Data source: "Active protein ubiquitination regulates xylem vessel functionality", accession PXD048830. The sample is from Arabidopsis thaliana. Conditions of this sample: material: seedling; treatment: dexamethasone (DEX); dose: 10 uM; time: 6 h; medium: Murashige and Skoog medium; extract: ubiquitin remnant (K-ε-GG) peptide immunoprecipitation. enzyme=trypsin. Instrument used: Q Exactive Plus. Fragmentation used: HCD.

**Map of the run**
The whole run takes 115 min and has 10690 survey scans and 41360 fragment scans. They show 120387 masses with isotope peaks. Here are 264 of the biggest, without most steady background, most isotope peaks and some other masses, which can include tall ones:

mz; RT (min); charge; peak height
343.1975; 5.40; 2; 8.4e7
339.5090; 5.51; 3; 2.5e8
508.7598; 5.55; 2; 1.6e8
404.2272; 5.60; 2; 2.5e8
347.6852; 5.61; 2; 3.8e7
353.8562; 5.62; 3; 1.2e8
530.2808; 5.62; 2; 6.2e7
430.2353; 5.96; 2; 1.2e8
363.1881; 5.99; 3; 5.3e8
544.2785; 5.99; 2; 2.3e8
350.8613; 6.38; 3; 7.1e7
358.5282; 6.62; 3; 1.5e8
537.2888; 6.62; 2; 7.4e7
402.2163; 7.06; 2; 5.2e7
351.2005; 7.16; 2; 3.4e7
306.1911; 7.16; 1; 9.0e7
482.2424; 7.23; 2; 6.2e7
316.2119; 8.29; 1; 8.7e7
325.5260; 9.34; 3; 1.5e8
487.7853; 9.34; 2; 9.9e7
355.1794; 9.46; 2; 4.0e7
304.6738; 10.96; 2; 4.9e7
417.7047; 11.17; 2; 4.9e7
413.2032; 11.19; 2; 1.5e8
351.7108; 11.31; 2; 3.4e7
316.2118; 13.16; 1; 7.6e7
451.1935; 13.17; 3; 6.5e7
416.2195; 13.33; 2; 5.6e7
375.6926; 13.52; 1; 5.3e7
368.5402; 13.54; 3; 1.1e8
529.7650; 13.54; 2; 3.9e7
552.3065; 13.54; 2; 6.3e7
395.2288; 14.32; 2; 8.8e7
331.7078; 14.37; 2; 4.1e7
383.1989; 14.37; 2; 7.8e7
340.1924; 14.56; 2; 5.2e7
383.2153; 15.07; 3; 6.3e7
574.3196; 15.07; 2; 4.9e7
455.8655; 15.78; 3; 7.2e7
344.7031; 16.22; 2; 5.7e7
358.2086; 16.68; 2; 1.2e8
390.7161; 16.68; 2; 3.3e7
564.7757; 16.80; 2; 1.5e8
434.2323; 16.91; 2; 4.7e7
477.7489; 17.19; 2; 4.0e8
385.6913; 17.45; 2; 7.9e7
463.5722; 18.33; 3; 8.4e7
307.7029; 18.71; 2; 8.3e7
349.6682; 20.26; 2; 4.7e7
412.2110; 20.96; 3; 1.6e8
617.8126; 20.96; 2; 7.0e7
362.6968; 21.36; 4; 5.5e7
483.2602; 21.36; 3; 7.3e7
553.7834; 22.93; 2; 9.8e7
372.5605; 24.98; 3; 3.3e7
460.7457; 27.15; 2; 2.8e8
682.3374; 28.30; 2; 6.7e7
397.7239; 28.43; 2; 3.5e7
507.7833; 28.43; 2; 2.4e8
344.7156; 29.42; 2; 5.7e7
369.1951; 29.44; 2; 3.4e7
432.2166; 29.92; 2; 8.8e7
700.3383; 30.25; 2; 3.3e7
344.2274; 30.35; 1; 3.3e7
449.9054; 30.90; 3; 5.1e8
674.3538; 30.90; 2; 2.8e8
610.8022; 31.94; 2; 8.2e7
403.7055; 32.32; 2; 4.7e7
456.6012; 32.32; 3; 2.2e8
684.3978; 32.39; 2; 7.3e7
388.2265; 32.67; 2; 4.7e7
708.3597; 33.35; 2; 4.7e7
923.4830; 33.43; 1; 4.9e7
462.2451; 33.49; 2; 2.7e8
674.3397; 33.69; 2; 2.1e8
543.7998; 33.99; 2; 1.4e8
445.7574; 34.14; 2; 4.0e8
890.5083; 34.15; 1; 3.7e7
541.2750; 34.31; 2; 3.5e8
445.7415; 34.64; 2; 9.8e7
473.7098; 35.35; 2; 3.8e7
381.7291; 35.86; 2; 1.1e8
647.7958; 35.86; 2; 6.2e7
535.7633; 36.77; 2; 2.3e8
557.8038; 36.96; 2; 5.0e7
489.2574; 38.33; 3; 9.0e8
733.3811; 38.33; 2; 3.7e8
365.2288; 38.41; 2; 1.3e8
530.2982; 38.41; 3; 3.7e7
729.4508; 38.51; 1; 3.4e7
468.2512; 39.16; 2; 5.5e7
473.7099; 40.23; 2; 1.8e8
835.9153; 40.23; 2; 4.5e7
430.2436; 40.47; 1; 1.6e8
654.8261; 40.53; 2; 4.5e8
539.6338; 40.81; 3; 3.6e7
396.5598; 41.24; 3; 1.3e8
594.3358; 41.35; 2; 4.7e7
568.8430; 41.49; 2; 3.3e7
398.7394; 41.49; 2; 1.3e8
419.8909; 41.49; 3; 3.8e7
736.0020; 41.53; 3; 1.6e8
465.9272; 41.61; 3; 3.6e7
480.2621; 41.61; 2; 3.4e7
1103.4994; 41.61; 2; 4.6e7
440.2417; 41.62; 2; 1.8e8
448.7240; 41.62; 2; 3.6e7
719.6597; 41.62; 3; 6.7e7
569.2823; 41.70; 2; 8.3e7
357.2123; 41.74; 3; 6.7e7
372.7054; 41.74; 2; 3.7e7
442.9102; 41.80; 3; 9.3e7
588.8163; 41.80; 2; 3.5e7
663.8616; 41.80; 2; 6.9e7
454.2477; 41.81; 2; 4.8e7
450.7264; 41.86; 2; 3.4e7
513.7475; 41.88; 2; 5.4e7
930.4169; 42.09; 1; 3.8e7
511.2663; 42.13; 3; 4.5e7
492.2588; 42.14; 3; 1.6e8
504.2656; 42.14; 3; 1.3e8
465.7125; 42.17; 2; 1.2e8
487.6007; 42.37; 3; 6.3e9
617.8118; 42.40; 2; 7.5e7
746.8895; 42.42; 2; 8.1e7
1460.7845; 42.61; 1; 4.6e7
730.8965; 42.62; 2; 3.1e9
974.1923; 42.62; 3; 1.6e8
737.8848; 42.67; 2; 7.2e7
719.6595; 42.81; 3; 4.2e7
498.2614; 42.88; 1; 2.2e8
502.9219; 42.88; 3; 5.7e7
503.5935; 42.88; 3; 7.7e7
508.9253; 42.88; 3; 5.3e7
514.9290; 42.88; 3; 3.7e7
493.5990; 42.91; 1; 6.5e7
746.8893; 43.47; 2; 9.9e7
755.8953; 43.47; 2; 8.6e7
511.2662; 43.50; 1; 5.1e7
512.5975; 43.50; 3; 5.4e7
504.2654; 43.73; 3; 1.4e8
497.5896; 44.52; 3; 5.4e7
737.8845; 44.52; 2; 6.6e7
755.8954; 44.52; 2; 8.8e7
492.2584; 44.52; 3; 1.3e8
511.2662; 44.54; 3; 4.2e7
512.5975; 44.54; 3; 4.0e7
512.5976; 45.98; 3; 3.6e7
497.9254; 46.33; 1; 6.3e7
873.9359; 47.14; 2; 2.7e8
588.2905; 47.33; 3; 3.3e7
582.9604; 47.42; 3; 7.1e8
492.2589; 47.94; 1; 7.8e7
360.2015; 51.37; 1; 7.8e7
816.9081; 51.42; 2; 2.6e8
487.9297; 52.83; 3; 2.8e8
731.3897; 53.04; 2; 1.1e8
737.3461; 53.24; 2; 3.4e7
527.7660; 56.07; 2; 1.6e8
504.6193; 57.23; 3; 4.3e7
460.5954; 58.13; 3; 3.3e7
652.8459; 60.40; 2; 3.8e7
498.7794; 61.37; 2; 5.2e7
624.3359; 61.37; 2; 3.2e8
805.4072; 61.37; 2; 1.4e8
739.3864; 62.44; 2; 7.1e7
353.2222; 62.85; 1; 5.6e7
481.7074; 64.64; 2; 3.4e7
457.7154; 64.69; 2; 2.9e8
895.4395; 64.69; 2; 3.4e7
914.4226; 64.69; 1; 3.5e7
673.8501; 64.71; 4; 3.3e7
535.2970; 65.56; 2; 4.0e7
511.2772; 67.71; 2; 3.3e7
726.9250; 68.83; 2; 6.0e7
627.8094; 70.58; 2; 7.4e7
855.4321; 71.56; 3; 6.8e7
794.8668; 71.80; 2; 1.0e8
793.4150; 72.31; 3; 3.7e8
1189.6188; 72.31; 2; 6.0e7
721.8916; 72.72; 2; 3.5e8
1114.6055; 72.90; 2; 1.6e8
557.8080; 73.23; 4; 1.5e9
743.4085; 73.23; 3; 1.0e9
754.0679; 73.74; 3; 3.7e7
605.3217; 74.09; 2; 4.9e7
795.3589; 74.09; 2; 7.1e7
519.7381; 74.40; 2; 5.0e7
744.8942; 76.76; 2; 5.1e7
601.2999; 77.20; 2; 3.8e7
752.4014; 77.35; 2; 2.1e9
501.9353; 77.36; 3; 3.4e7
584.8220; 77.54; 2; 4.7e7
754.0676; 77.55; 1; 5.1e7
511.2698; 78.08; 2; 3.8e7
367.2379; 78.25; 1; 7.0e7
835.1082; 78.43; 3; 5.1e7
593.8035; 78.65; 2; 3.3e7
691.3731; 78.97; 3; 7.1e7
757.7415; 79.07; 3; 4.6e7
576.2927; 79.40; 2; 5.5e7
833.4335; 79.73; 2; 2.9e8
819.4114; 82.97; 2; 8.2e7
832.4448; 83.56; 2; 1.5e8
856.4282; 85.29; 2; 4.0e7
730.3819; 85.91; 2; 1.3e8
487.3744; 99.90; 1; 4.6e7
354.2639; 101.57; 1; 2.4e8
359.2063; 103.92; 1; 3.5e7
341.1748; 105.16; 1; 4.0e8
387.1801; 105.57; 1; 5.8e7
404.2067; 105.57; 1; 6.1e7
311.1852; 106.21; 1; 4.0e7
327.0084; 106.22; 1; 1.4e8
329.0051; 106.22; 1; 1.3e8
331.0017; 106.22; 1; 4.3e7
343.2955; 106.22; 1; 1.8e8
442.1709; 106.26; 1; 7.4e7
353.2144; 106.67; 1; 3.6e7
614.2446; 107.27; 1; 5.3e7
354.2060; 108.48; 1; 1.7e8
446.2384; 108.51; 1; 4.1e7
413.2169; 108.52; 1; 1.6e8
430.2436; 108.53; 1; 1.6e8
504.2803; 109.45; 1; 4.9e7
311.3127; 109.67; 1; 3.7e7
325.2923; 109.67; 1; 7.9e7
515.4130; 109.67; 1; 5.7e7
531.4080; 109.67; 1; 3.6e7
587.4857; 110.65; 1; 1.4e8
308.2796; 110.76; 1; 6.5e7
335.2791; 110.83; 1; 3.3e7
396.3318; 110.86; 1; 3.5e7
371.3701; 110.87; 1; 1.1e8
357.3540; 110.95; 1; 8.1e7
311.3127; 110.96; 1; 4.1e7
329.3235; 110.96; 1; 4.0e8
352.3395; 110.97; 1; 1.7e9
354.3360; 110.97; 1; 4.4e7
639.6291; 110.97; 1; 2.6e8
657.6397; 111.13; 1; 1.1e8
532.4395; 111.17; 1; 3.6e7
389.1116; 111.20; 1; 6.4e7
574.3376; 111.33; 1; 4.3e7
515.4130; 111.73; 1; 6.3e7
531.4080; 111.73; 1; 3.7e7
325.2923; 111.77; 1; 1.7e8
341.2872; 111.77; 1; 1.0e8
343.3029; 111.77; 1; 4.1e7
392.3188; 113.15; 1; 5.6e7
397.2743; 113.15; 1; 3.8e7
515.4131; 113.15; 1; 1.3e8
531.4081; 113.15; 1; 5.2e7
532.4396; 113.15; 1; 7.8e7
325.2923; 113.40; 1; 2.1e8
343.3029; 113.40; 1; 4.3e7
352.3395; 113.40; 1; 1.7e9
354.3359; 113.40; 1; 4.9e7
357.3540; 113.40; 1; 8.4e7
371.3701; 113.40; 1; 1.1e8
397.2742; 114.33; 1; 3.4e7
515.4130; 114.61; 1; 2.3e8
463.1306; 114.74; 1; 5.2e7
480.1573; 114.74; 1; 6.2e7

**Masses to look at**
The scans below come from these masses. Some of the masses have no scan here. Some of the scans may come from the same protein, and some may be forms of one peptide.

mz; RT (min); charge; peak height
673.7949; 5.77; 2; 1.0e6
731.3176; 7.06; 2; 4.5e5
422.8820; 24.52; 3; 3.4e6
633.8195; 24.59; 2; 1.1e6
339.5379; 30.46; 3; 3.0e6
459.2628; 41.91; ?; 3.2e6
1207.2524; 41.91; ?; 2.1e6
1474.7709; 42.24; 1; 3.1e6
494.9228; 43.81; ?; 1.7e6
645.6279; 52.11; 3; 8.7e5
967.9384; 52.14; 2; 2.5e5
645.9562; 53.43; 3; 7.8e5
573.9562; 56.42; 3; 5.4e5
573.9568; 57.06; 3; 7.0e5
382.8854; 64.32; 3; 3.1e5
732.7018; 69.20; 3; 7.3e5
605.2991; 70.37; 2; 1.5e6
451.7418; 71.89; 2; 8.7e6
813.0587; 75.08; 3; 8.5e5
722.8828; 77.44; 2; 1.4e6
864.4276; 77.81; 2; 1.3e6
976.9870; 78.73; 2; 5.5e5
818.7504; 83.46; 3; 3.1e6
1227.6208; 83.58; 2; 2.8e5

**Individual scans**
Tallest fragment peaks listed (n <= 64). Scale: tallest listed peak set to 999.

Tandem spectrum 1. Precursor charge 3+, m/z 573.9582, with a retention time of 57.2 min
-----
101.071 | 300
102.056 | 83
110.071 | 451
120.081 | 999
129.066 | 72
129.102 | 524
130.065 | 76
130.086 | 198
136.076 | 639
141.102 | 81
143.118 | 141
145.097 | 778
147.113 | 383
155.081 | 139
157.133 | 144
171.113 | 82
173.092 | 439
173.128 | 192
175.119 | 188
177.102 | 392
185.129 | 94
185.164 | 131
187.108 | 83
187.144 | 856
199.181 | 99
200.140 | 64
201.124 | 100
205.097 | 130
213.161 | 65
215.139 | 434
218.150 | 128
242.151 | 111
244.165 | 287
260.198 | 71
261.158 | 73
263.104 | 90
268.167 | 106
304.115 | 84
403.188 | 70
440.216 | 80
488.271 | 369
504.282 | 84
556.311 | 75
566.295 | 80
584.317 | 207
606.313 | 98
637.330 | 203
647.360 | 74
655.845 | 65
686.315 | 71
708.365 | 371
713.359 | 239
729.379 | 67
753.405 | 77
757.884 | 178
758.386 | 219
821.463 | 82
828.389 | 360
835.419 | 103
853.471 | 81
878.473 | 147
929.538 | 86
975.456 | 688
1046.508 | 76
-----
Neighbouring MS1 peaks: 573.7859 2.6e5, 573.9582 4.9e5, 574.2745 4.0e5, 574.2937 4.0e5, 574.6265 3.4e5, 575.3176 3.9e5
Proposed sequence: GFGFVTFKDEK(+114.04)AMK via the M+1 peak, probability 0.65; else GFGFVTFK(+114.04)DEKAMK via the M+1 peak, probability 0.15
The fragments leave the site open.
Peak assignments, taking the likeliest candidate:
102.06  imm(E)
120.08  imm(F)
129.10  y1-H2O
130.09  y1-NH3
147.11  y1
177.10  a2
205.10  b2
606.31  y9++
655.85  y10++
729.38  y11++
757.88  y12++
758.39  y12++ M+1

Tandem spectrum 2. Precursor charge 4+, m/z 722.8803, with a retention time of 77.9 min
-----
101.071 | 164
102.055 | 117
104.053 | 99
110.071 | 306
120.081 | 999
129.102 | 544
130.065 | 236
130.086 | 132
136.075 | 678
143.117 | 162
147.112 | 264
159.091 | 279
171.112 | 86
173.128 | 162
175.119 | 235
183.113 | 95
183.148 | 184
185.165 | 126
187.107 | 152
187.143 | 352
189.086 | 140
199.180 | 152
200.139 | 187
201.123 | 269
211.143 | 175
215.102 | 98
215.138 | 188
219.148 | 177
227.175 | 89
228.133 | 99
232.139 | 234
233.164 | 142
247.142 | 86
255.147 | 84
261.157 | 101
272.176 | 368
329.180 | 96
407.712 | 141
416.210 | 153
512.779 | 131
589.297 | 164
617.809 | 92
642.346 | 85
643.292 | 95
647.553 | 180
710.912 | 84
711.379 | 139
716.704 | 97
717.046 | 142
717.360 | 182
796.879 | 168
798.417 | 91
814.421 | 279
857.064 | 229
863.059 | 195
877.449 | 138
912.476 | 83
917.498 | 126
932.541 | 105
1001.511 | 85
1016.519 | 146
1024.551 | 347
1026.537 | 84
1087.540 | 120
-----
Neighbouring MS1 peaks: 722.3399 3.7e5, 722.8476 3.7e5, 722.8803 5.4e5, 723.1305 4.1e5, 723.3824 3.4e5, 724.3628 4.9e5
Proposed sequence: TSNLINSFTSDAK(+114.04)TGLVPLPQHAAYK via the M+1 peak, probability 0.85
Peak assignments:
101.07  imm(Q)
110.07  imm(H)
120.08  imm(F)
129.10  y1-H2O
130.09  y1-NH3
136.08  imm(Y)
147.11  y1
189.09  b2
407.71  y7++
416.21  b4
512.78  y9++
717.36  y6
814.42  y7
877.45  b8
1024.55  y9

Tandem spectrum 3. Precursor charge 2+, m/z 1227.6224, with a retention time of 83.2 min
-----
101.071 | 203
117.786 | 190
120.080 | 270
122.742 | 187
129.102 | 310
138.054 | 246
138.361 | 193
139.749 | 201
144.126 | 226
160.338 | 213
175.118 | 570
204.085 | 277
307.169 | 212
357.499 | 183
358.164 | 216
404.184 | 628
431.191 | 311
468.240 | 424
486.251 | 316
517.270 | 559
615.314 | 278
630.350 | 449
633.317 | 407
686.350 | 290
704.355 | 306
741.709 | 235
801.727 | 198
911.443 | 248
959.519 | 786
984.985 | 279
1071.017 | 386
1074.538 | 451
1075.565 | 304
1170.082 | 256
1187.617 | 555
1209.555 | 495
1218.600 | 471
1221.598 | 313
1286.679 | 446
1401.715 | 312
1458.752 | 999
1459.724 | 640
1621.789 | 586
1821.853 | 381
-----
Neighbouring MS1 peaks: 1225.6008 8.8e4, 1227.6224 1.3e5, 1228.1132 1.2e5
Proposed sequence: ALETAFAQYGDVIDSK(+114.04)IINDR via the M+1 peak, probability 0.95; else ALETAFAQ(+0.98)YGDVIDSK(+114.04)IINDR, probability 0.05
The extra dalton could be deamidation or an isotope peak.
Peak assignments, taking the likeliest candidate:
101.07  imm(Q)
120.08  imm(F)
175.12  y1
404.18  y3
468.24  b5-H2O
486.25  b5
517.27  y4
615.31  b6-H2O
630.35  y5
633.32  b6
686.35  b7-H2O
704.36  b7
959.52  y7
1074.54  y8
1187.62  y9
1218.60  precursor-NH3++
1286.68  y10
1401.72  y11
1458.75  y12
1621.79  y13

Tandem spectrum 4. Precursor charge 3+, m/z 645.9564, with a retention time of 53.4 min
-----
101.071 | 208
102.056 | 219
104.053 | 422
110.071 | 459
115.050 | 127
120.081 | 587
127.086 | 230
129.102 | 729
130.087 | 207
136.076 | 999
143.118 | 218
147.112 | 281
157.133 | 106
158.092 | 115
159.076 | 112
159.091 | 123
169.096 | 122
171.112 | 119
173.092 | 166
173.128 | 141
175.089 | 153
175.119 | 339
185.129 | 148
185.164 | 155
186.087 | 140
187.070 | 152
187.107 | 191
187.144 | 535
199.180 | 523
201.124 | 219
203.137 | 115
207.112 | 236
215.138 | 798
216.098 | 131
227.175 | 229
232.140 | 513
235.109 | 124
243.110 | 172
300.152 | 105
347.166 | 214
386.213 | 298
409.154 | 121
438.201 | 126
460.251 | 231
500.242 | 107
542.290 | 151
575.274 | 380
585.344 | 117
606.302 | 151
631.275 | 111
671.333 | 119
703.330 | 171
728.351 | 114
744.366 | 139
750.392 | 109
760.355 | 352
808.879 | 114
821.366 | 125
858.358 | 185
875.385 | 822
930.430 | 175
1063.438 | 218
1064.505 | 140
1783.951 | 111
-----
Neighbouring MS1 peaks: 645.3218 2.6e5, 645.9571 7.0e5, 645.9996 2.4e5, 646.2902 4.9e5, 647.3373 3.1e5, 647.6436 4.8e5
Proposed sequence: AMK(+114.04)DAIEGMN(+0.98)GQDLDGR, probability 0.90
Peak assignments:
101.07  imm(Q)
102.06  imm(E)
104.05  imm(M)
158.09  y1-NH3
175.09  a2
175.12  y1
232.14  y2
300.15  internal DAI
347.17  y3
438.20  y8++
460.25  y4
542.29  internal K(+114.04)DAI
575.27  y5
631.28  b5
703.33  y6
744.37  b6
760.36  y7
858.36  y8-NH3
875.39  y8
930.43  b8
1063.44  y10

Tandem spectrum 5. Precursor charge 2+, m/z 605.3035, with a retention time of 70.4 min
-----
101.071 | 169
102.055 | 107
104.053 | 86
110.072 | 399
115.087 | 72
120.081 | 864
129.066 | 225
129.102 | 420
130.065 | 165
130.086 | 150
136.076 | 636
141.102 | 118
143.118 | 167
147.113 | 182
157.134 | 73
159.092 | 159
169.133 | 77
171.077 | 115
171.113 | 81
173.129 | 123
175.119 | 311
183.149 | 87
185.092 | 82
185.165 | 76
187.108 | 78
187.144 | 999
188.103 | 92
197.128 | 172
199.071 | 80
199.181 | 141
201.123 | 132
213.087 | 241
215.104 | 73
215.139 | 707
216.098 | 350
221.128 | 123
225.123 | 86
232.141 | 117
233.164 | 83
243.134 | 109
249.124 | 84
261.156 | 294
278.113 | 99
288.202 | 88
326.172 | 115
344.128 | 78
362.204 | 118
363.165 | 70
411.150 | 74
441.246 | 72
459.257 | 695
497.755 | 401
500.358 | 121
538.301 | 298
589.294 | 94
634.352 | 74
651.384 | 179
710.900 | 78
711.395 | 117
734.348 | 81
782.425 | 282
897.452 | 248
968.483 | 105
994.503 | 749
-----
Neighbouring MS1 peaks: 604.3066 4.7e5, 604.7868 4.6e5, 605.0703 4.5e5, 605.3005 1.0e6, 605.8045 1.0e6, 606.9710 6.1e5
Proposed sequence: TNPDMLSYLR, probability 0.90
Peak assignments:
104.05  imm(M)
136.08  imm(Y)
175.12  y1
188.10  a2
199.07  b2-NH3
216.10  b2
288.20  y2
344.13  internal PDM
411.15  b4-NH3
497.76  y8++
538.30  y4
634.35  y5-NH3
651.38  y5
782.43  y6
897.45  y7
994.50  y8

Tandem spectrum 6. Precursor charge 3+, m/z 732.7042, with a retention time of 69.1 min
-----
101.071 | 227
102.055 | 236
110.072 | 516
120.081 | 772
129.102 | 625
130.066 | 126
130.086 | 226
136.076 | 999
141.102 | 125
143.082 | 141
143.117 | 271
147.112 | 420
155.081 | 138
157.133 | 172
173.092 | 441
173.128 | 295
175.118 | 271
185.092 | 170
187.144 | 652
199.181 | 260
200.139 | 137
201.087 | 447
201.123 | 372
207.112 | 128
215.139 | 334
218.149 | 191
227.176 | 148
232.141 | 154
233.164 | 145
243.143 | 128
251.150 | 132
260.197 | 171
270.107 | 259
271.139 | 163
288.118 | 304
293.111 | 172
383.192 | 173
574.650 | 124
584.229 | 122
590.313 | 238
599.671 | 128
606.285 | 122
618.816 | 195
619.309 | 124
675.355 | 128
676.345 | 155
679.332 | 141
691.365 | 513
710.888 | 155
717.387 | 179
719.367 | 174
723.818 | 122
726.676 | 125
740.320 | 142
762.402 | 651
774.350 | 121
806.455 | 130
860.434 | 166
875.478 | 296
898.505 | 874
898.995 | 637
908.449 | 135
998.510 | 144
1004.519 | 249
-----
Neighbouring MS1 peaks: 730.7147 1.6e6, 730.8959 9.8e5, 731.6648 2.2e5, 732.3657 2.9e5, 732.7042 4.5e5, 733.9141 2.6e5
Proposed sequence: EAADQSLK(+114.04)AYEIATTAAEAK via the M+1 peak, probability 0.90
Peak assignments:
101.07  imm(Q)
102.06  a1
129.10  y1-H2O
130.09  y1-NH3
136.08  imm(Y)
147.11  y1
173.09  a2
200.14  y2-H2O
201.09  b2
201.12  y2-NH3
218.15  y2
584.23  b6-H2O
590.31  y6
606.29  internal K(+114.04)AYE
691.37  y7
762.40  y8
875.48  y9
1004.52  y10

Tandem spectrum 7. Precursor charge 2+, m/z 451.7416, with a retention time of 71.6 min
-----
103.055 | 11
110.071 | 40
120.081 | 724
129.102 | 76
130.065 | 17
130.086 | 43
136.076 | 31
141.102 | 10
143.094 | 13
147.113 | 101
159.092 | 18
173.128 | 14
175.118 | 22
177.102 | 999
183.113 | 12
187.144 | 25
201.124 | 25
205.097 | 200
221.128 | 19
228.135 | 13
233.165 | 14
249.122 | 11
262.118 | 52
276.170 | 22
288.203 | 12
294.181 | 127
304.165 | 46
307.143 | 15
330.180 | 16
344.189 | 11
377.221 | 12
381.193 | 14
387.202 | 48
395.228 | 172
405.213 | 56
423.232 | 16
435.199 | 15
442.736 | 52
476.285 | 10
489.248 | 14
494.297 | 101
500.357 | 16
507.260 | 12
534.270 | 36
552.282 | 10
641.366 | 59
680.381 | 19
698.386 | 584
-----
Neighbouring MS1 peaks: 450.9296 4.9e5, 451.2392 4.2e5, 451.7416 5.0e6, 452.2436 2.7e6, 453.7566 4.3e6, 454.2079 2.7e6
Proposed sequence: GFGFVTFK, probability 0.99
Peak assignments:
120.08  imm(F)
129.10  y1-H2O
130.09  y1-NH3
147.11  y1
173.13  internal VT-CO
177.10  a2
183.11  internal VT-H2O
201.12  internal VT
205.10  b2
221.13  internal TF-CO
249.12  internal TF
262.12  b3
276.17  y2-H2O
294.18  y2
304.17  internal GFV
377.22  y3-H2O
395.23  y3
405.21  internal GFVT
423.23  y7++
442.74  precursor-H2O++
476.29  y4-H2O
494.30  y4
641.37  y5
680.38  y6-H2O
698.39  y6

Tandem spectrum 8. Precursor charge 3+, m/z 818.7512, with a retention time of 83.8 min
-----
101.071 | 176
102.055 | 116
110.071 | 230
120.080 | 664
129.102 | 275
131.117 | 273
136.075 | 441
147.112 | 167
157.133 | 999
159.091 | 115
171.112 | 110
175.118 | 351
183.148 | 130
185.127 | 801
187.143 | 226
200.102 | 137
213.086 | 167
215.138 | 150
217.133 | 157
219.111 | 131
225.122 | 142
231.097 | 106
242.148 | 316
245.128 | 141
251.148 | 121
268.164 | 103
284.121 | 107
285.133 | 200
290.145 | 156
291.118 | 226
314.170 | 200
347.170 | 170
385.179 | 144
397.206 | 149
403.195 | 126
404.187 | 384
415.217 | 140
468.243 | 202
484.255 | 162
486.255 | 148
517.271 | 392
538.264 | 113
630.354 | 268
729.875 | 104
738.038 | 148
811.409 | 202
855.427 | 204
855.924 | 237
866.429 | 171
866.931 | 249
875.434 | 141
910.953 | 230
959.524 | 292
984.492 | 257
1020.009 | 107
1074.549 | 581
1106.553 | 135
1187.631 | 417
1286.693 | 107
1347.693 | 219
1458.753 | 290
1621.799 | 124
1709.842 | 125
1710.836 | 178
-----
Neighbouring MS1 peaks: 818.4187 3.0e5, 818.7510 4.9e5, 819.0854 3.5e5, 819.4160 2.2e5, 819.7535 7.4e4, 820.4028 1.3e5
Proposed sequence: ALETAFAQYGDVIDSK(+114.04)IINDR via the M+1 peak, probability 0.99
Peak assignments:
101.07  imm(Q)
102.06  imm(E)
120.08  imm(F)
136.08  imm(Y)
157.13  a2
175.12  y1
185.13  b2
200.10  internal AQ
213.09  internal ET-H2O
219.11  internal AF
231.10  internal ET
290.15  y2
314.17  b3
347.17  internal FAQ
397.21  b4-H2O
404.19  y3
415.22  b4
468.24  b5-H2O
486.26  b5
517.27  y4
630.35  y5
729.88  y12++
811.41  y13++
866.43  y14-H2O++
866.93  y14-NH3++
875.43  y14++
910.95  y15++
959.52  y7
984.49  y16++
1020.01  y17++
1074.55  y8
1187.63  y9
1286.69  y10
1458.75  y12
1621.80  y13

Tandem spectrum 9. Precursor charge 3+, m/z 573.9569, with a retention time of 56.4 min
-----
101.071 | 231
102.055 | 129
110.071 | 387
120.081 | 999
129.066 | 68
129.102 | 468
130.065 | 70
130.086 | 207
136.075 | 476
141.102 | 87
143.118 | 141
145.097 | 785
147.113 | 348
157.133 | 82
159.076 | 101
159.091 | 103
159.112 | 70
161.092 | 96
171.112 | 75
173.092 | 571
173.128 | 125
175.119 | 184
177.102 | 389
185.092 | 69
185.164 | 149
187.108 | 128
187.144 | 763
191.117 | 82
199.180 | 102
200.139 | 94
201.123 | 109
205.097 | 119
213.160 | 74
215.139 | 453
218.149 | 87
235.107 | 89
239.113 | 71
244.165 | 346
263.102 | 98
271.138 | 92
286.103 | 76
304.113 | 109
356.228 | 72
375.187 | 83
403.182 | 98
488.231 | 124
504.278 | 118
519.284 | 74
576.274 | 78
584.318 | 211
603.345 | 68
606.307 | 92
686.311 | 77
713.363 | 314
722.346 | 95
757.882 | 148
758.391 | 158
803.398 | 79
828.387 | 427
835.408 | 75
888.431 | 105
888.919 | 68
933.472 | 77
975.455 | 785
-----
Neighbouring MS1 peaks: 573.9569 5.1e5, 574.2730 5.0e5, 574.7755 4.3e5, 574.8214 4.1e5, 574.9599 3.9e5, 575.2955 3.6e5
Proposed sequence: GFGFVTFKDEK(+114.04)AMK via the M+1 peak, probability 0.60
Peak assignments:
102.06  imm(E)
120.08  imm(F)
129.10  y1-H2O
130.09  y1-NH3
147.11  y1
177.10  a2
205.10  b2
606.31  y9++
757.88  y12++

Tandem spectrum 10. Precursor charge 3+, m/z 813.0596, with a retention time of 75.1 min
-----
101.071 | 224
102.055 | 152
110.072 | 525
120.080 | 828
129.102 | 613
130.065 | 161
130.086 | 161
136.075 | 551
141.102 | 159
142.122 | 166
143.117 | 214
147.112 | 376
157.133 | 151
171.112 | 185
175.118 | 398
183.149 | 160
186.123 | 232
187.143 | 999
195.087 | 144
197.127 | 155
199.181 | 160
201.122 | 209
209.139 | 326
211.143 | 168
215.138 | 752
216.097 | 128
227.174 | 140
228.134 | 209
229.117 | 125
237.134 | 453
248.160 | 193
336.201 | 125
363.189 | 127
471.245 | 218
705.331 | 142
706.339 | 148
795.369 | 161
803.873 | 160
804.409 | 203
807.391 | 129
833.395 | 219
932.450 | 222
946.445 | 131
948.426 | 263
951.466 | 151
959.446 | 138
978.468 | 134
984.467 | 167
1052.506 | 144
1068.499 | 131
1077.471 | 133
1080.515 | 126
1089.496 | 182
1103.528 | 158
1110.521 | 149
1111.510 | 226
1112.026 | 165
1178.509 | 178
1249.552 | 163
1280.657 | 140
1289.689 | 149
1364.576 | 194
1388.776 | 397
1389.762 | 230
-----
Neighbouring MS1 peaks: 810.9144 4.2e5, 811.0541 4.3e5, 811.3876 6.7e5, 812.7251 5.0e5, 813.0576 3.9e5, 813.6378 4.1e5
Proposed sequence: ITSMLNAVK(+114.04)DATEDGANEVDTK via the M+1 peak, probability 0.98
Peak assignments:
102.06  imm(E)
129.10  y1-H2O
130.09  y1-NH3
147.11  y1
187.14  a2
197.13  b2-H2O
215.14  b2
248.16  y2
363.19  y3
705.33  y6
706.34  y6 M+1
803.87  y14++
833.40  y8
948.43  y9
1077.47  y10
1111.51  y20++
1178.51  y11
1249.55  y12
1364.58  y13

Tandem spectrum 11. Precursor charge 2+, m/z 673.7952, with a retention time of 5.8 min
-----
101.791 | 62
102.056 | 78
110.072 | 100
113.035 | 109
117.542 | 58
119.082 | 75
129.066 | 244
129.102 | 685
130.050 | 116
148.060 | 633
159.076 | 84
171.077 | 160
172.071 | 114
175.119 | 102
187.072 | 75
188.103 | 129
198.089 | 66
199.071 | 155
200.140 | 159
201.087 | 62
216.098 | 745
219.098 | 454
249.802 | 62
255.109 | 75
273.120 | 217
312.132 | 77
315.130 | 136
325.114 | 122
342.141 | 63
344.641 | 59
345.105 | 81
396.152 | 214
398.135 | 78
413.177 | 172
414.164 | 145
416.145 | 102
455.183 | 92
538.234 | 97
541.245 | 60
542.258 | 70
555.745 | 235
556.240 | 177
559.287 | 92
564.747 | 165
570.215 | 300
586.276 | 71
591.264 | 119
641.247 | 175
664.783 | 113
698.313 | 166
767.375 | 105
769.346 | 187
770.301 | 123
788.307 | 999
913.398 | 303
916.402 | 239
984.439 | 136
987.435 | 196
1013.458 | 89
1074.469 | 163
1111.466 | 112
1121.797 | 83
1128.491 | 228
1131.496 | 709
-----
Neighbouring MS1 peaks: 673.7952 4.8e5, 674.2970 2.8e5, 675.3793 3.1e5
Proposed sequence: TNGSAKPGAGGDDAE, probability 0.99
Peak assignments:
102.06  imm(E)
129.07  internal GA
130.05  y1-H2O
148.06  y1
159.08  internal SA
172.07  internal NG
187.07  internal DA
188.10  a2
198.09  b2-H2O
199.07  b2-NH3
200.14  internal AK
201.09  y2-H2O
216.10  b2
219.10  y2
255.11  b3-H2O
273.12  b3
342.14  b4-H2O
345.11  internal GGDD
413.18  b5-H2O
414.16  b5-NH3
542.26  b6-NH3
555.75  b13-H2O++
556.24  b13-NH3++
559.29  b6
564.75  b13++
591.26  b14-H2O++
664.78  precursor-H2O++
767.38  b9-NH3
770.30  y9-H2O
788.31  y9
916.40  y10
987.44  y11
1013.46  b12
1074.47  y12
1111.47  b13-NH3
1128.49  b13
1131.50  y13

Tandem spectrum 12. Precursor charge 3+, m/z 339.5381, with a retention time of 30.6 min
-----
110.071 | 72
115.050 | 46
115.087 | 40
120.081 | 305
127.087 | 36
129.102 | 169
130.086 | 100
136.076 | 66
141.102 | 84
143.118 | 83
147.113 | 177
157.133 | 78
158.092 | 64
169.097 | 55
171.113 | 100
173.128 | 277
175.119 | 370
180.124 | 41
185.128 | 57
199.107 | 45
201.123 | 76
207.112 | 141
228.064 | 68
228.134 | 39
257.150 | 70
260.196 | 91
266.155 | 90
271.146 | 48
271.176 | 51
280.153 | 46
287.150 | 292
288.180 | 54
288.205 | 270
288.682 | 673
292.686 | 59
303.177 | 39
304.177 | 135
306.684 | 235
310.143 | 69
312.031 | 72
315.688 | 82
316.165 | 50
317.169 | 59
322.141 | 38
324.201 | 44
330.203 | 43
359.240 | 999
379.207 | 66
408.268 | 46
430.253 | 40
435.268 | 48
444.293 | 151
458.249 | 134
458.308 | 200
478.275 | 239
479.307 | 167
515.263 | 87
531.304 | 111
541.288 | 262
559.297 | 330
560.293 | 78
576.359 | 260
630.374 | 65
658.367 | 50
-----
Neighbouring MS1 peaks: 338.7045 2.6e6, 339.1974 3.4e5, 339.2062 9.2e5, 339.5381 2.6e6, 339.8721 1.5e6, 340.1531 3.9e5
Proposed sequence: FRPGTVALR, probability 0.99
Peak assignments:
120.08  imm(F)
143.12  internal VA-CO
157.13  internal AL-CO
158.09  y1-NH3
171.11  internal VA
173.13  internal TV-CO
175.12  y1
180.12  y3++
185.13  internal AL
201.12  internal TV
271.15  b5-H2O++
271.18  y2-NH3
280.15  b5++
287.15  b2-NH3
288.21  y2
304.18  b2
359.24  y3
430.25  a4
435.27  y8++
458.25  b4
458.31  y4
531.30  a5
541.29  b5-H2O
559.30  b5
630.37  a6
658.37  b6

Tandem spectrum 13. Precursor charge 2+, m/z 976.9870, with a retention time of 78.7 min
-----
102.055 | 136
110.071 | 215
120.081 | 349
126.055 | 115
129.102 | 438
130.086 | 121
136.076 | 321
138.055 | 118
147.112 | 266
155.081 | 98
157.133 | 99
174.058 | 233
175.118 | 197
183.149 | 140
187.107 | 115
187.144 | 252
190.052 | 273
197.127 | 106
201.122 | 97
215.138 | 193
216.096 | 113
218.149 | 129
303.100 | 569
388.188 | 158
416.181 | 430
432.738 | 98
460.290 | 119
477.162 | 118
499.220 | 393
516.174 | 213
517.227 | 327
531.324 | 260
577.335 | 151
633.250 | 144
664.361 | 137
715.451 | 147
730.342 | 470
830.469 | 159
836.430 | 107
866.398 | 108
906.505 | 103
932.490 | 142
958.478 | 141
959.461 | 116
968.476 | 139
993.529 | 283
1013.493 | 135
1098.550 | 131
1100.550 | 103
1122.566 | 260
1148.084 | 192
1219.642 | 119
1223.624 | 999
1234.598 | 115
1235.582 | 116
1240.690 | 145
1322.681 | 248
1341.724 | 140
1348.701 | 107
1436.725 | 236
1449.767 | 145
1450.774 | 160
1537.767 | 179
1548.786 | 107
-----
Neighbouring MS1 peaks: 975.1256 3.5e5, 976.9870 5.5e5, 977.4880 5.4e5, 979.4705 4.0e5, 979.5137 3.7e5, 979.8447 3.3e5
Proposed sequence: (+42.01)-MEITNVTEYDAIAK(+114.04)AK, probability 0.99
Peak assignments:
102.06  imm(E)
129.10  y1-H2O
130.09  y1-NH3
136.08  imm(Y)
147.11  y1
174.06  b1
187.14  internal IT-CO
197.13  internal IT-H2O
201.12  y2-NH3
215.14  internal IT
216.10  internal TN
218.15  y2
303.10  b2
388.19  a3
416.18  b3
460.29  y3
499.22  b4-H2O
517.23  b4
531.32  y4
715.45  y6
730.34  b6
830.47  y7
968.48  precursor-NH3++
993.53  y8
1122.57  y9
1223.62  y10
1322.68  y11
1436.73  y12
1537.77  y13

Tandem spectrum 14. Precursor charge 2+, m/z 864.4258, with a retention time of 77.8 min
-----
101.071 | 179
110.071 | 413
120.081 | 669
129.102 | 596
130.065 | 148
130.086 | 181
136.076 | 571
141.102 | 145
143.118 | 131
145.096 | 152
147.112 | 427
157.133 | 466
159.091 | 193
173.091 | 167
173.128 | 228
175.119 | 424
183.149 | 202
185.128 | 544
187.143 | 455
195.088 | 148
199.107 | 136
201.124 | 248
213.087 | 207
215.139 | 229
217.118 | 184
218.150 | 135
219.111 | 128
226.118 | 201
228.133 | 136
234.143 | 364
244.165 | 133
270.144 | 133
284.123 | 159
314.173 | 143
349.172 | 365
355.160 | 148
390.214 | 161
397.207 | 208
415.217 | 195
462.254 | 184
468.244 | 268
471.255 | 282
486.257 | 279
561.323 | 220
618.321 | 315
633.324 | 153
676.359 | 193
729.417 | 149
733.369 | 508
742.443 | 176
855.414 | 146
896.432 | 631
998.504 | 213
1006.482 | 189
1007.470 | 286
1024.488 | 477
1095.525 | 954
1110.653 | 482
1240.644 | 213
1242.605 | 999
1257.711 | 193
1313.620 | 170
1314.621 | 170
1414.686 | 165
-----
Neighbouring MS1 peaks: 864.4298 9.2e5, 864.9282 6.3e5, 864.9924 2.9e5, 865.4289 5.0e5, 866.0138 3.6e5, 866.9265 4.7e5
Proposed sequence: ALETAFAQYGDVIDSK, probability 0.99
Peak assignments:
101.07  imm(Q)
120.08  imm(F)
129.10  y1-H2O
130.09  y1-NH3
136.08  imm(Y)
145.10  internal TA-CO
147.11  y1
157.13  a2
173.09  internal TA
185.13  b2
217.12  y2-NH3
219.11  internal AF
234.14  y2
314.17  b3
349.17  y3
397.21  b4-H2O
415.22  b4
462.25  y4
468.24  b5-H2O
486.26  b5
561.32  y5
633.32  b6
676.36  y6
733.37  y7
855.41  precursor-H2O++
896.43  y8
1006.48  y9-H2O
1007.47  y9-NH3
1024.49  y9
1095.53  y10
1242.61  y11
1313.62  y12
1314.62  y12 M+1
1414.69  y13

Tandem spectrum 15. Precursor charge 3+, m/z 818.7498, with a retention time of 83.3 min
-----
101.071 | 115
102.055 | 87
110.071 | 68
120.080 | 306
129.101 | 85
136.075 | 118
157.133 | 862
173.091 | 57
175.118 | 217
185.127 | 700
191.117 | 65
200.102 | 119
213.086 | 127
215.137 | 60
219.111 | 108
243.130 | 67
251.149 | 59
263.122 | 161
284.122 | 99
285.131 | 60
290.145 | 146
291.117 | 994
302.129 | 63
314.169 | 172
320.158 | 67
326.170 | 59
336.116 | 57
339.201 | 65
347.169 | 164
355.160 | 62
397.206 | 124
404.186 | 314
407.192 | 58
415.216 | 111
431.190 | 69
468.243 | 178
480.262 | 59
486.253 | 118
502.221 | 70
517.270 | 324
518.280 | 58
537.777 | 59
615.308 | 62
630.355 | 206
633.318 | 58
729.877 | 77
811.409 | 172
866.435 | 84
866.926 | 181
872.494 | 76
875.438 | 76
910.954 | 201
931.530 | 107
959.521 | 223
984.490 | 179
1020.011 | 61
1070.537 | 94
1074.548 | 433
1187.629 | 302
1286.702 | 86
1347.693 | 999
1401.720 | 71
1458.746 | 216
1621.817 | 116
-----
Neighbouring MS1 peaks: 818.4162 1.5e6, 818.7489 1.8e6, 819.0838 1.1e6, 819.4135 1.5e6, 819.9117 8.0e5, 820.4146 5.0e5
Proposed sequence: ALETAFAQYGDVIDSK(+114.04)IINDR via the M+1 peak, probability 0.99
Peak assignments:
101.07  imm(Q)
102.06  imm(E)
120.08  imm(F)
136.08  imm(Y)
157.13  a2
173.09  internal TA
175.12  y1
185.13  b2
191.12  internal AF-CO
200.10  internal AQ
215.14  internal LE-CO
219.11  internal AF
243.13  internal LE
290.15  y2
314.17  b3
320.16  internal TAF
336.12  internal YGD
347.17  internal FAQ
397.21  b4-H2O
404.19  y3
415.22  b4
468.24  b5-H2O
480.26  y7++
486.25  b5
517.27  y4
537.78  y8++
615.31  b6-H2O
630.36  y5
633.32  b6
729.88  y12++
811.41  y13++
866.44  y14-H2O++
866.93  y14-NH3++
872.49  y6
875.44  y14++
910.95  y15++
959.52  y7
984.49  y16++
1020.01  y17++
1070.54  y18++
1074.55  y8
1187.63  y9
1286.70  y10
1401.72  y11
1458.75  y12
1621.82  y13

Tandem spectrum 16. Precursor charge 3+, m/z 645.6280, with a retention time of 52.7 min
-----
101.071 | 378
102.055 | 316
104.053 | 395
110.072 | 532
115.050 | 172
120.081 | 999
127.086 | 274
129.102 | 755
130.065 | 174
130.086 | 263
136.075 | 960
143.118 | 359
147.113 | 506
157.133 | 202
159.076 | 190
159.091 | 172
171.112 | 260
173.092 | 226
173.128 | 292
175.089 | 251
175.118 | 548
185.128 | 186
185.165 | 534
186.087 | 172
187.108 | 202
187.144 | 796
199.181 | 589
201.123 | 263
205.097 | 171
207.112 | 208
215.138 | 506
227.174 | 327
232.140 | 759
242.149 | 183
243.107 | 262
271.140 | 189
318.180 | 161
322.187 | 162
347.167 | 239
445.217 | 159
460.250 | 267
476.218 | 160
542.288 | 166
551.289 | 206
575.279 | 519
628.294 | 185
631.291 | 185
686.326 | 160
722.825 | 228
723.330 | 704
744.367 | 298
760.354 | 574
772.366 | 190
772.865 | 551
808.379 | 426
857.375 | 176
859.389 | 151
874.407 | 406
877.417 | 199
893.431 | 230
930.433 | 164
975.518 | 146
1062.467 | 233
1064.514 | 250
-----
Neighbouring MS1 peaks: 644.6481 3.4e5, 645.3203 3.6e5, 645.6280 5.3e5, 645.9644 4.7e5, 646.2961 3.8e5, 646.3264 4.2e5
Against scan 4, this peptide measures about 0.99 Da lighter. Recurring here: scan 4's b6, b8, y1, y2, y3, y4, y5 and y7. Moved by the same mass: that scan's y8 to 874.41, y10 to 1062.47.
Proposed sequence: AMK(+114.04)DAIEGMNGQDLDGR, probability 0.99
Peak assignments:
101.07  imm(Q)
102.06  imm(E)
104.05  imm(M)
175.09  a2
175.12  y1
232.14  y2
347.17  y3
445.22  b3
460.25  y4
542.29  internal K(+114.04)DAI
575.28  y5
631.29  b5
744.37  b6
760.35  y7
857.38  y8-NH3
874.41  y8
930.43  b8
1062.47  y10

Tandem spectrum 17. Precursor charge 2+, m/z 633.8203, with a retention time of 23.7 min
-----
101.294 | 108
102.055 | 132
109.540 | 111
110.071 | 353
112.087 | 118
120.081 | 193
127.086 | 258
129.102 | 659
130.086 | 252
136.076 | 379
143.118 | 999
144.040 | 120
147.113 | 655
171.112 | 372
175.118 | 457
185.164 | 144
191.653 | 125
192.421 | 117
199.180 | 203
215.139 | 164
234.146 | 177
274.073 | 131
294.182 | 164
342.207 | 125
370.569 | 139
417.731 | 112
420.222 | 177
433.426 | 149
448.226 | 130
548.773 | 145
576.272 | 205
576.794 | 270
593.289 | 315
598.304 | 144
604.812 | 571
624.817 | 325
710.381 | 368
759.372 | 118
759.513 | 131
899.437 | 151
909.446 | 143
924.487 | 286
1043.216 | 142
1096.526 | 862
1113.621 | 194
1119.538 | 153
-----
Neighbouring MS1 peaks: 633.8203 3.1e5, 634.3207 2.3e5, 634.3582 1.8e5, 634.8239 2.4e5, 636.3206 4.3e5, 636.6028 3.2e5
Proposed sequence: AVGDDVAK(+114.04)YSK, probability 0.99
Peak assignments:
129.10  y1-H2O
130.09  y1-NH3
136.08  imm(Y)
143.12  a2
147.11  y1
171.11  b2
234.15  y2
548.77  y9++
598.30  y10++
624.82  precursor-H2O++
710.38  y5
924.49  y7
1096.53  y9

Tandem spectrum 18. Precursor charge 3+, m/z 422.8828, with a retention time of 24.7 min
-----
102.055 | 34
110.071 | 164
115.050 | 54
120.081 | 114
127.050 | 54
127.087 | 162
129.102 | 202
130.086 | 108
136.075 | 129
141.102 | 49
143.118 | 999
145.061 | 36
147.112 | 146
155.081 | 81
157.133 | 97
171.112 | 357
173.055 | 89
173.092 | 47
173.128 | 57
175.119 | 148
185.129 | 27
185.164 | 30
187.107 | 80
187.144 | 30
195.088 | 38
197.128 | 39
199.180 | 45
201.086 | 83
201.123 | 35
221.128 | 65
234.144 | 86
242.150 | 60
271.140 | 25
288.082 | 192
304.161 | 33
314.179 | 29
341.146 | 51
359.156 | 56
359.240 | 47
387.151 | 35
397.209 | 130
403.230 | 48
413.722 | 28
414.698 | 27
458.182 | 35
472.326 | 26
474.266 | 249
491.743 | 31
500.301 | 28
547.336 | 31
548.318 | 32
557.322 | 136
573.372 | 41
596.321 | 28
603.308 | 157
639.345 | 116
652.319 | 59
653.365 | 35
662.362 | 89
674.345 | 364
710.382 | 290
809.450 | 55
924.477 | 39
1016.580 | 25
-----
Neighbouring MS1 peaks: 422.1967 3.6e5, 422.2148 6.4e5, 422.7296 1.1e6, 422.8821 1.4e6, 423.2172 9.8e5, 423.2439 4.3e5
Same neutral mass as scan 17, at another charge. The peaks in common include scan 17's b2, y1, y2, y5 and y7.
Proposed sequence: AVGDDVAK(+114.04)YSK, probability 0.99
Peak assignments:
129.10  y1-H2O
130.09  y1-NH3
136.08  imm(Y)
143.12  a2
147.11  y1
171.11  b2
234.14  y2
288.08  internal GDD
387.15  internal VGDD
397.21  y3
458.18  b5
639.35  y4
710.38  y5
809.45  y6
924.48  y7

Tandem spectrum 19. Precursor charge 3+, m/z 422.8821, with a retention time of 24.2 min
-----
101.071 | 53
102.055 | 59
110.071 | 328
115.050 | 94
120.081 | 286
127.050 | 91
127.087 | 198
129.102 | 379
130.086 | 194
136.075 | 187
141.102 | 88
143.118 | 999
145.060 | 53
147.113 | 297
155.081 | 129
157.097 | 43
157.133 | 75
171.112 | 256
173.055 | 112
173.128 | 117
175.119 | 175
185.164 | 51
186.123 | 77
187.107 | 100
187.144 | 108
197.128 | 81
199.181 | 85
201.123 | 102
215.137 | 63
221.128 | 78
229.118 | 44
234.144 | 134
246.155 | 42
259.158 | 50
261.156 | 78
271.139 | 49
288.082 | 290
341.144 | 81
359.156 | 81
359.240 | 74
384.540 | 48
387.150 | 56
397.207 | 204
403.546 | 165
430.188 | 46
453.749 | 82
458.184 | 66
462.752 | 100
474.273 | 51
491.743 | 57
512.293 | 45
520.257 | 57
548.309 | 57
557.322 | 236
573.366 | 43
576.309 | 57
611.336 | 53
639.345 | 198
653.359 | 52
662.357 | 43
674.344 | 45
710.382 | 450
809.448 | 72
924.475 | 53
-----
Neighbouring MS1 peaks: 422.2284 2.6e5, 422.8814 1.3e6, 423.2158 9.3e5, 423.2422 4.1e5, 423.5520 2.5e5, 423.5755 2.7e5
The same neutral mass as scan 17, at another charge and at about the same time. Shared peaks include that scan's b2, y1, y2, y5 and y7.
Proposed sequence: AVGDDVAK(+114.04)YSK, probability 0.99
Peak assignments:
129.10  y1-H2O
130.09  y1-NH3
136.08  imm(Y)
143.12  a2
147.11  y1
171.11  b2
234.14  y2
288.08  internal GDD
387.15  internal VGDD
397.21  y3
458.18  b5
520.26  y8++
576.31  internal VAK(+114.04)Y
639.35  y4
710.38  y5
809.45  y6
924.48  y7

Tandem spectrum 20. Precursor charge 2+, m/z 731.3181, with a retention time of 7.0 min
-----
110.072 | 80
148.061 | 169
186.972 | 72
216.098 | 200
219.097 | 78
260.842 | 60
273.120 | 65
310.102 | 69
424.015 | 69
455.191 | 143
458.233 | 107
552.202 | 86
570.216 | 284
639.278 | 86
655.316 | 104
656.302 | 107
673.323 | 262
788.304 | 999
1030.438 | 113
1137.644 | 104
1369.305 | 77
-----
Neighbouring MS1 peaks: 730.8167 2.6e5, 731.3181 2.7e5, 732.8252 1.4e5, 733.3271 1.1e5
Proposed sequence: TNGSAK(+114.04)PGAGGDDAE via the M+1 peak, probability 0.90
Peak assignments:
148.06  y1
216.10  b2
219.10  y2
273.12  b3
455.19  internal PGAGGD
458.23  internal GSAK(+114.04)
655.32  b6-H2O
656.30  b6-NH3
673.32  b6
788.30  y9
1030.44  y10

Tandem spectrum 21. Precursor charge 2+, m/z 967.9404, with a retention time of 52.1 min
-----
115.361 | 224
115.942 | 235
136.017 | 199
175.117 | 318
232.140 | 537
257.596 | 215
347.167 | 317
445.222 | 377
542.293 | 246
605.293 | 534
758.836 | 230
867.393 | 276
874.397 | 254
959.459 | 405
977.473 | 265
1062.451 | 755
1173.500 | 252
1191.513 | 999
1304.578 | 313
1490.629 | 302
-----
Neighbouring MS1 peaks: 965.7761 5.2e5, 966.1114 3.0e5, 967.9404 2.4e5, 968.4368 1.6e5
The same neutral mass as scan 16, in a different charge state. Recurring here: scan 16's b3, y1, y2, y3, y8 and y10.
Proposed sequence: AMK(+114.04)DAIEGMNGQDLDGR, probability 0.99
Peak assignments:
175.12  y1
232.14  y2
347.17  y3
445.22  b3
542.29  internal K(+114.04)DAI
874.40  y8
1062.45  y10
1173.50  y11-H2O
1191.51  y11
1304.58  y12
1490.63  y14

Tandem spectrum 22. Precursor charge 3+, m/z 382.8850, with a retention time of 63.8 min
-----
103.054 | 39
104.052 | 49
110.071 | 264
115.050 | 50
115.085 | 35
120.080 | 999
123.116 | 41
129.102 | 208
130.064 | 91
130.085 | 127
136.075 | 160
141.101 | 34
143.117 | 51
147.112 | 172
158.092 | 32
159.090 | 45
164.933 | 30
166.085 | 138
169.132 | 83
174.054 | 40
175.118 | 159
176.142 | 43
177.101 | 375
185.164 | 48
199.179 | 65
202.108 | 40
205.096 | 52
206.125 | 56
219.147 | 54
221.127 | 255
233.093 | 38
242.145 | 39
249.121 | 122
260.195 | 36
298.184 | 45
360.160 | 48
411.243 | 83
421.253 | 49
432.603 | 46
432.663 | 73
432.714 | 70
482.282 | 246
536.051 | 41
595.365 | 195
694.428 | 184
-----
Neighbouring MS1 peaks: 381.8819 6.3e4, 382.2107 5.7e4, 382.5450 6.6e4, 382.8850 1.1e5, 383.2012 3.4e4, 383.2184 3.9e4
Proposed sequence: GFTFVIAHVR, probability 0.99
Peak assignments:
110.07  imm(H)
120.08  imm(F)
158.09  y1-NH3
175.12  y1
177.10  a2
205.10  b2
206.13  y3++
221.13  internal FT-CO
249.12  internal FT
298.18  y5++
411.24  y3
421.25  y7++
482.28  y4
595.37  y5
694.43  y6

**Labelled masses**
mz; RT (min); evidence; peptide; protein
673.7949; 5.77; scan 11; TNGSAKPGAGGDDAE; phosphoenolpyruvate carboxylase (A0A7G2EJX0)
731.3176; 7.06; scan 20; TNGSAK(+114.04)PGAGGDDAE via the M+1 peak; phosphoenolpyruvate carboxylase (A0A7G2EJX0)
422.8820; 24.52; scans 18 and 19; AVGDDVAK(+114.04)YSK; At3g28290
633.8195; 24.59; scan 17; AVGDDVAK(+114.04)YSK; At3g28290
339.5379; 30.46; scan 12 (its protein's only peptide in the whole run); FRPGTVALR; At5g65350 (or a close relative) (rests on one peptide)
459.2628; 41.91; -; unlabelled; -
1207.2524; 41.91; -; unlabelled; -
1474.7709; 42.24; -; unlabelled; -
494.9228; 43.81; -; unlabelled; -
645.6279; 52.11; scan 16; AMK(+114.04)DAIEGMNGQDLDGR; RBG7
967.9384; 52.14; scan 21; AMK(+114.04)DAIEGMNGQDLDGR; RBG7
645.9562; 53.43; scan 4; AMK(+114.04)DAIEGMN(+0.98)GQDLDGR; RBG7
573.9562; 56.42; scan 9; GFGFVTFKDEK(+114.04)AMK via the M+1 peak (uncertain); RBG7, if the peptide is right
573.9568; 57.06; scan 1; GFGFVTFKDEK(+114.04)AMK via the M+1 peak (uncertain); RBG7, if the peptide is right
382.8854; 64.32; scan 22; GFTFVIAHVR; Prolyl endopeptidase (A0A5S9WNP3)
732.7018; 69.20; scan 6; EAADQSLK(+114.04)AYEIATTAAEAK via the M+1 peak; phosphoenolpyruvate carboxylase (A0A7G2EJX0)
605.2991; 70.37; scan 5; TNPDMLSYLR; Prolyl endopeptidase (A0A5S9WNP3)
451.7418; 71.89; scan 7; GFGFVTFK; RBG7 (or a close relative)
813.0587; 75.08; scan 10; ITSMLNAVK(+114.04)DATEDGANEVDTK via the M+1 peak; At3g28290
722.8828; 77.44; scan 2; TSNLINSFTSDAK(+114.04)TGLVPLPQHAAYK via the M+1 peak; At3g28290
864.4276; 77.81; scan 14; ALETAFAQYGDVIDSK; RBG7
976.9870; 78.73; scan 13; (+42.01)-MEITNVTEYDAIAK(+114.04)AK; GLO2
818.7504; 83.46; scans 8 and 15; ALETAFAQYGDVIDSK(+114.04)IINDR via the M+1 peak; RBG7
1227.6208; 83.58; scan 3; ALETAFAQYGDVIDSK(+114.04)IINDR via the M+1 peak; RBG7

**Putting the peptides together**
- Scans 2, 10, 17, 18 and 19: 3 peptides of UPF0496 protein At3g28290 (At3g28290, P0DI78). These scans cover residues 39-64, 317-338 and 357-367 of its 385 residues.
- Scans 3, 4, 7, 8, 14, 15, 16 and 21: 4 peptides of Glycine-rich RNA-binding protein 7 (RBG7, Q03250). These scans cover residues 23-43, 50-57 and 61-77 of its 176 residues. 1 of the peptides could also come from a close relative. Scans 1 and 9 may belong here too.
- Scans 5 and 22: 2 peptides of Prolyl endopeptidase (C24_LOCUS4033, A0A5S9WNP3). These scans cover residues 124-133 and 588-597 of its 797 residues.
- Scans 6, 11 and 20: 2 peptides of phosphoenolpyruvate carboxylase (AT9943_LOCUS9249, A0A7G2EJX0). These scans cover residues 1104-1123 and 1207-1221 of its 1221 residues.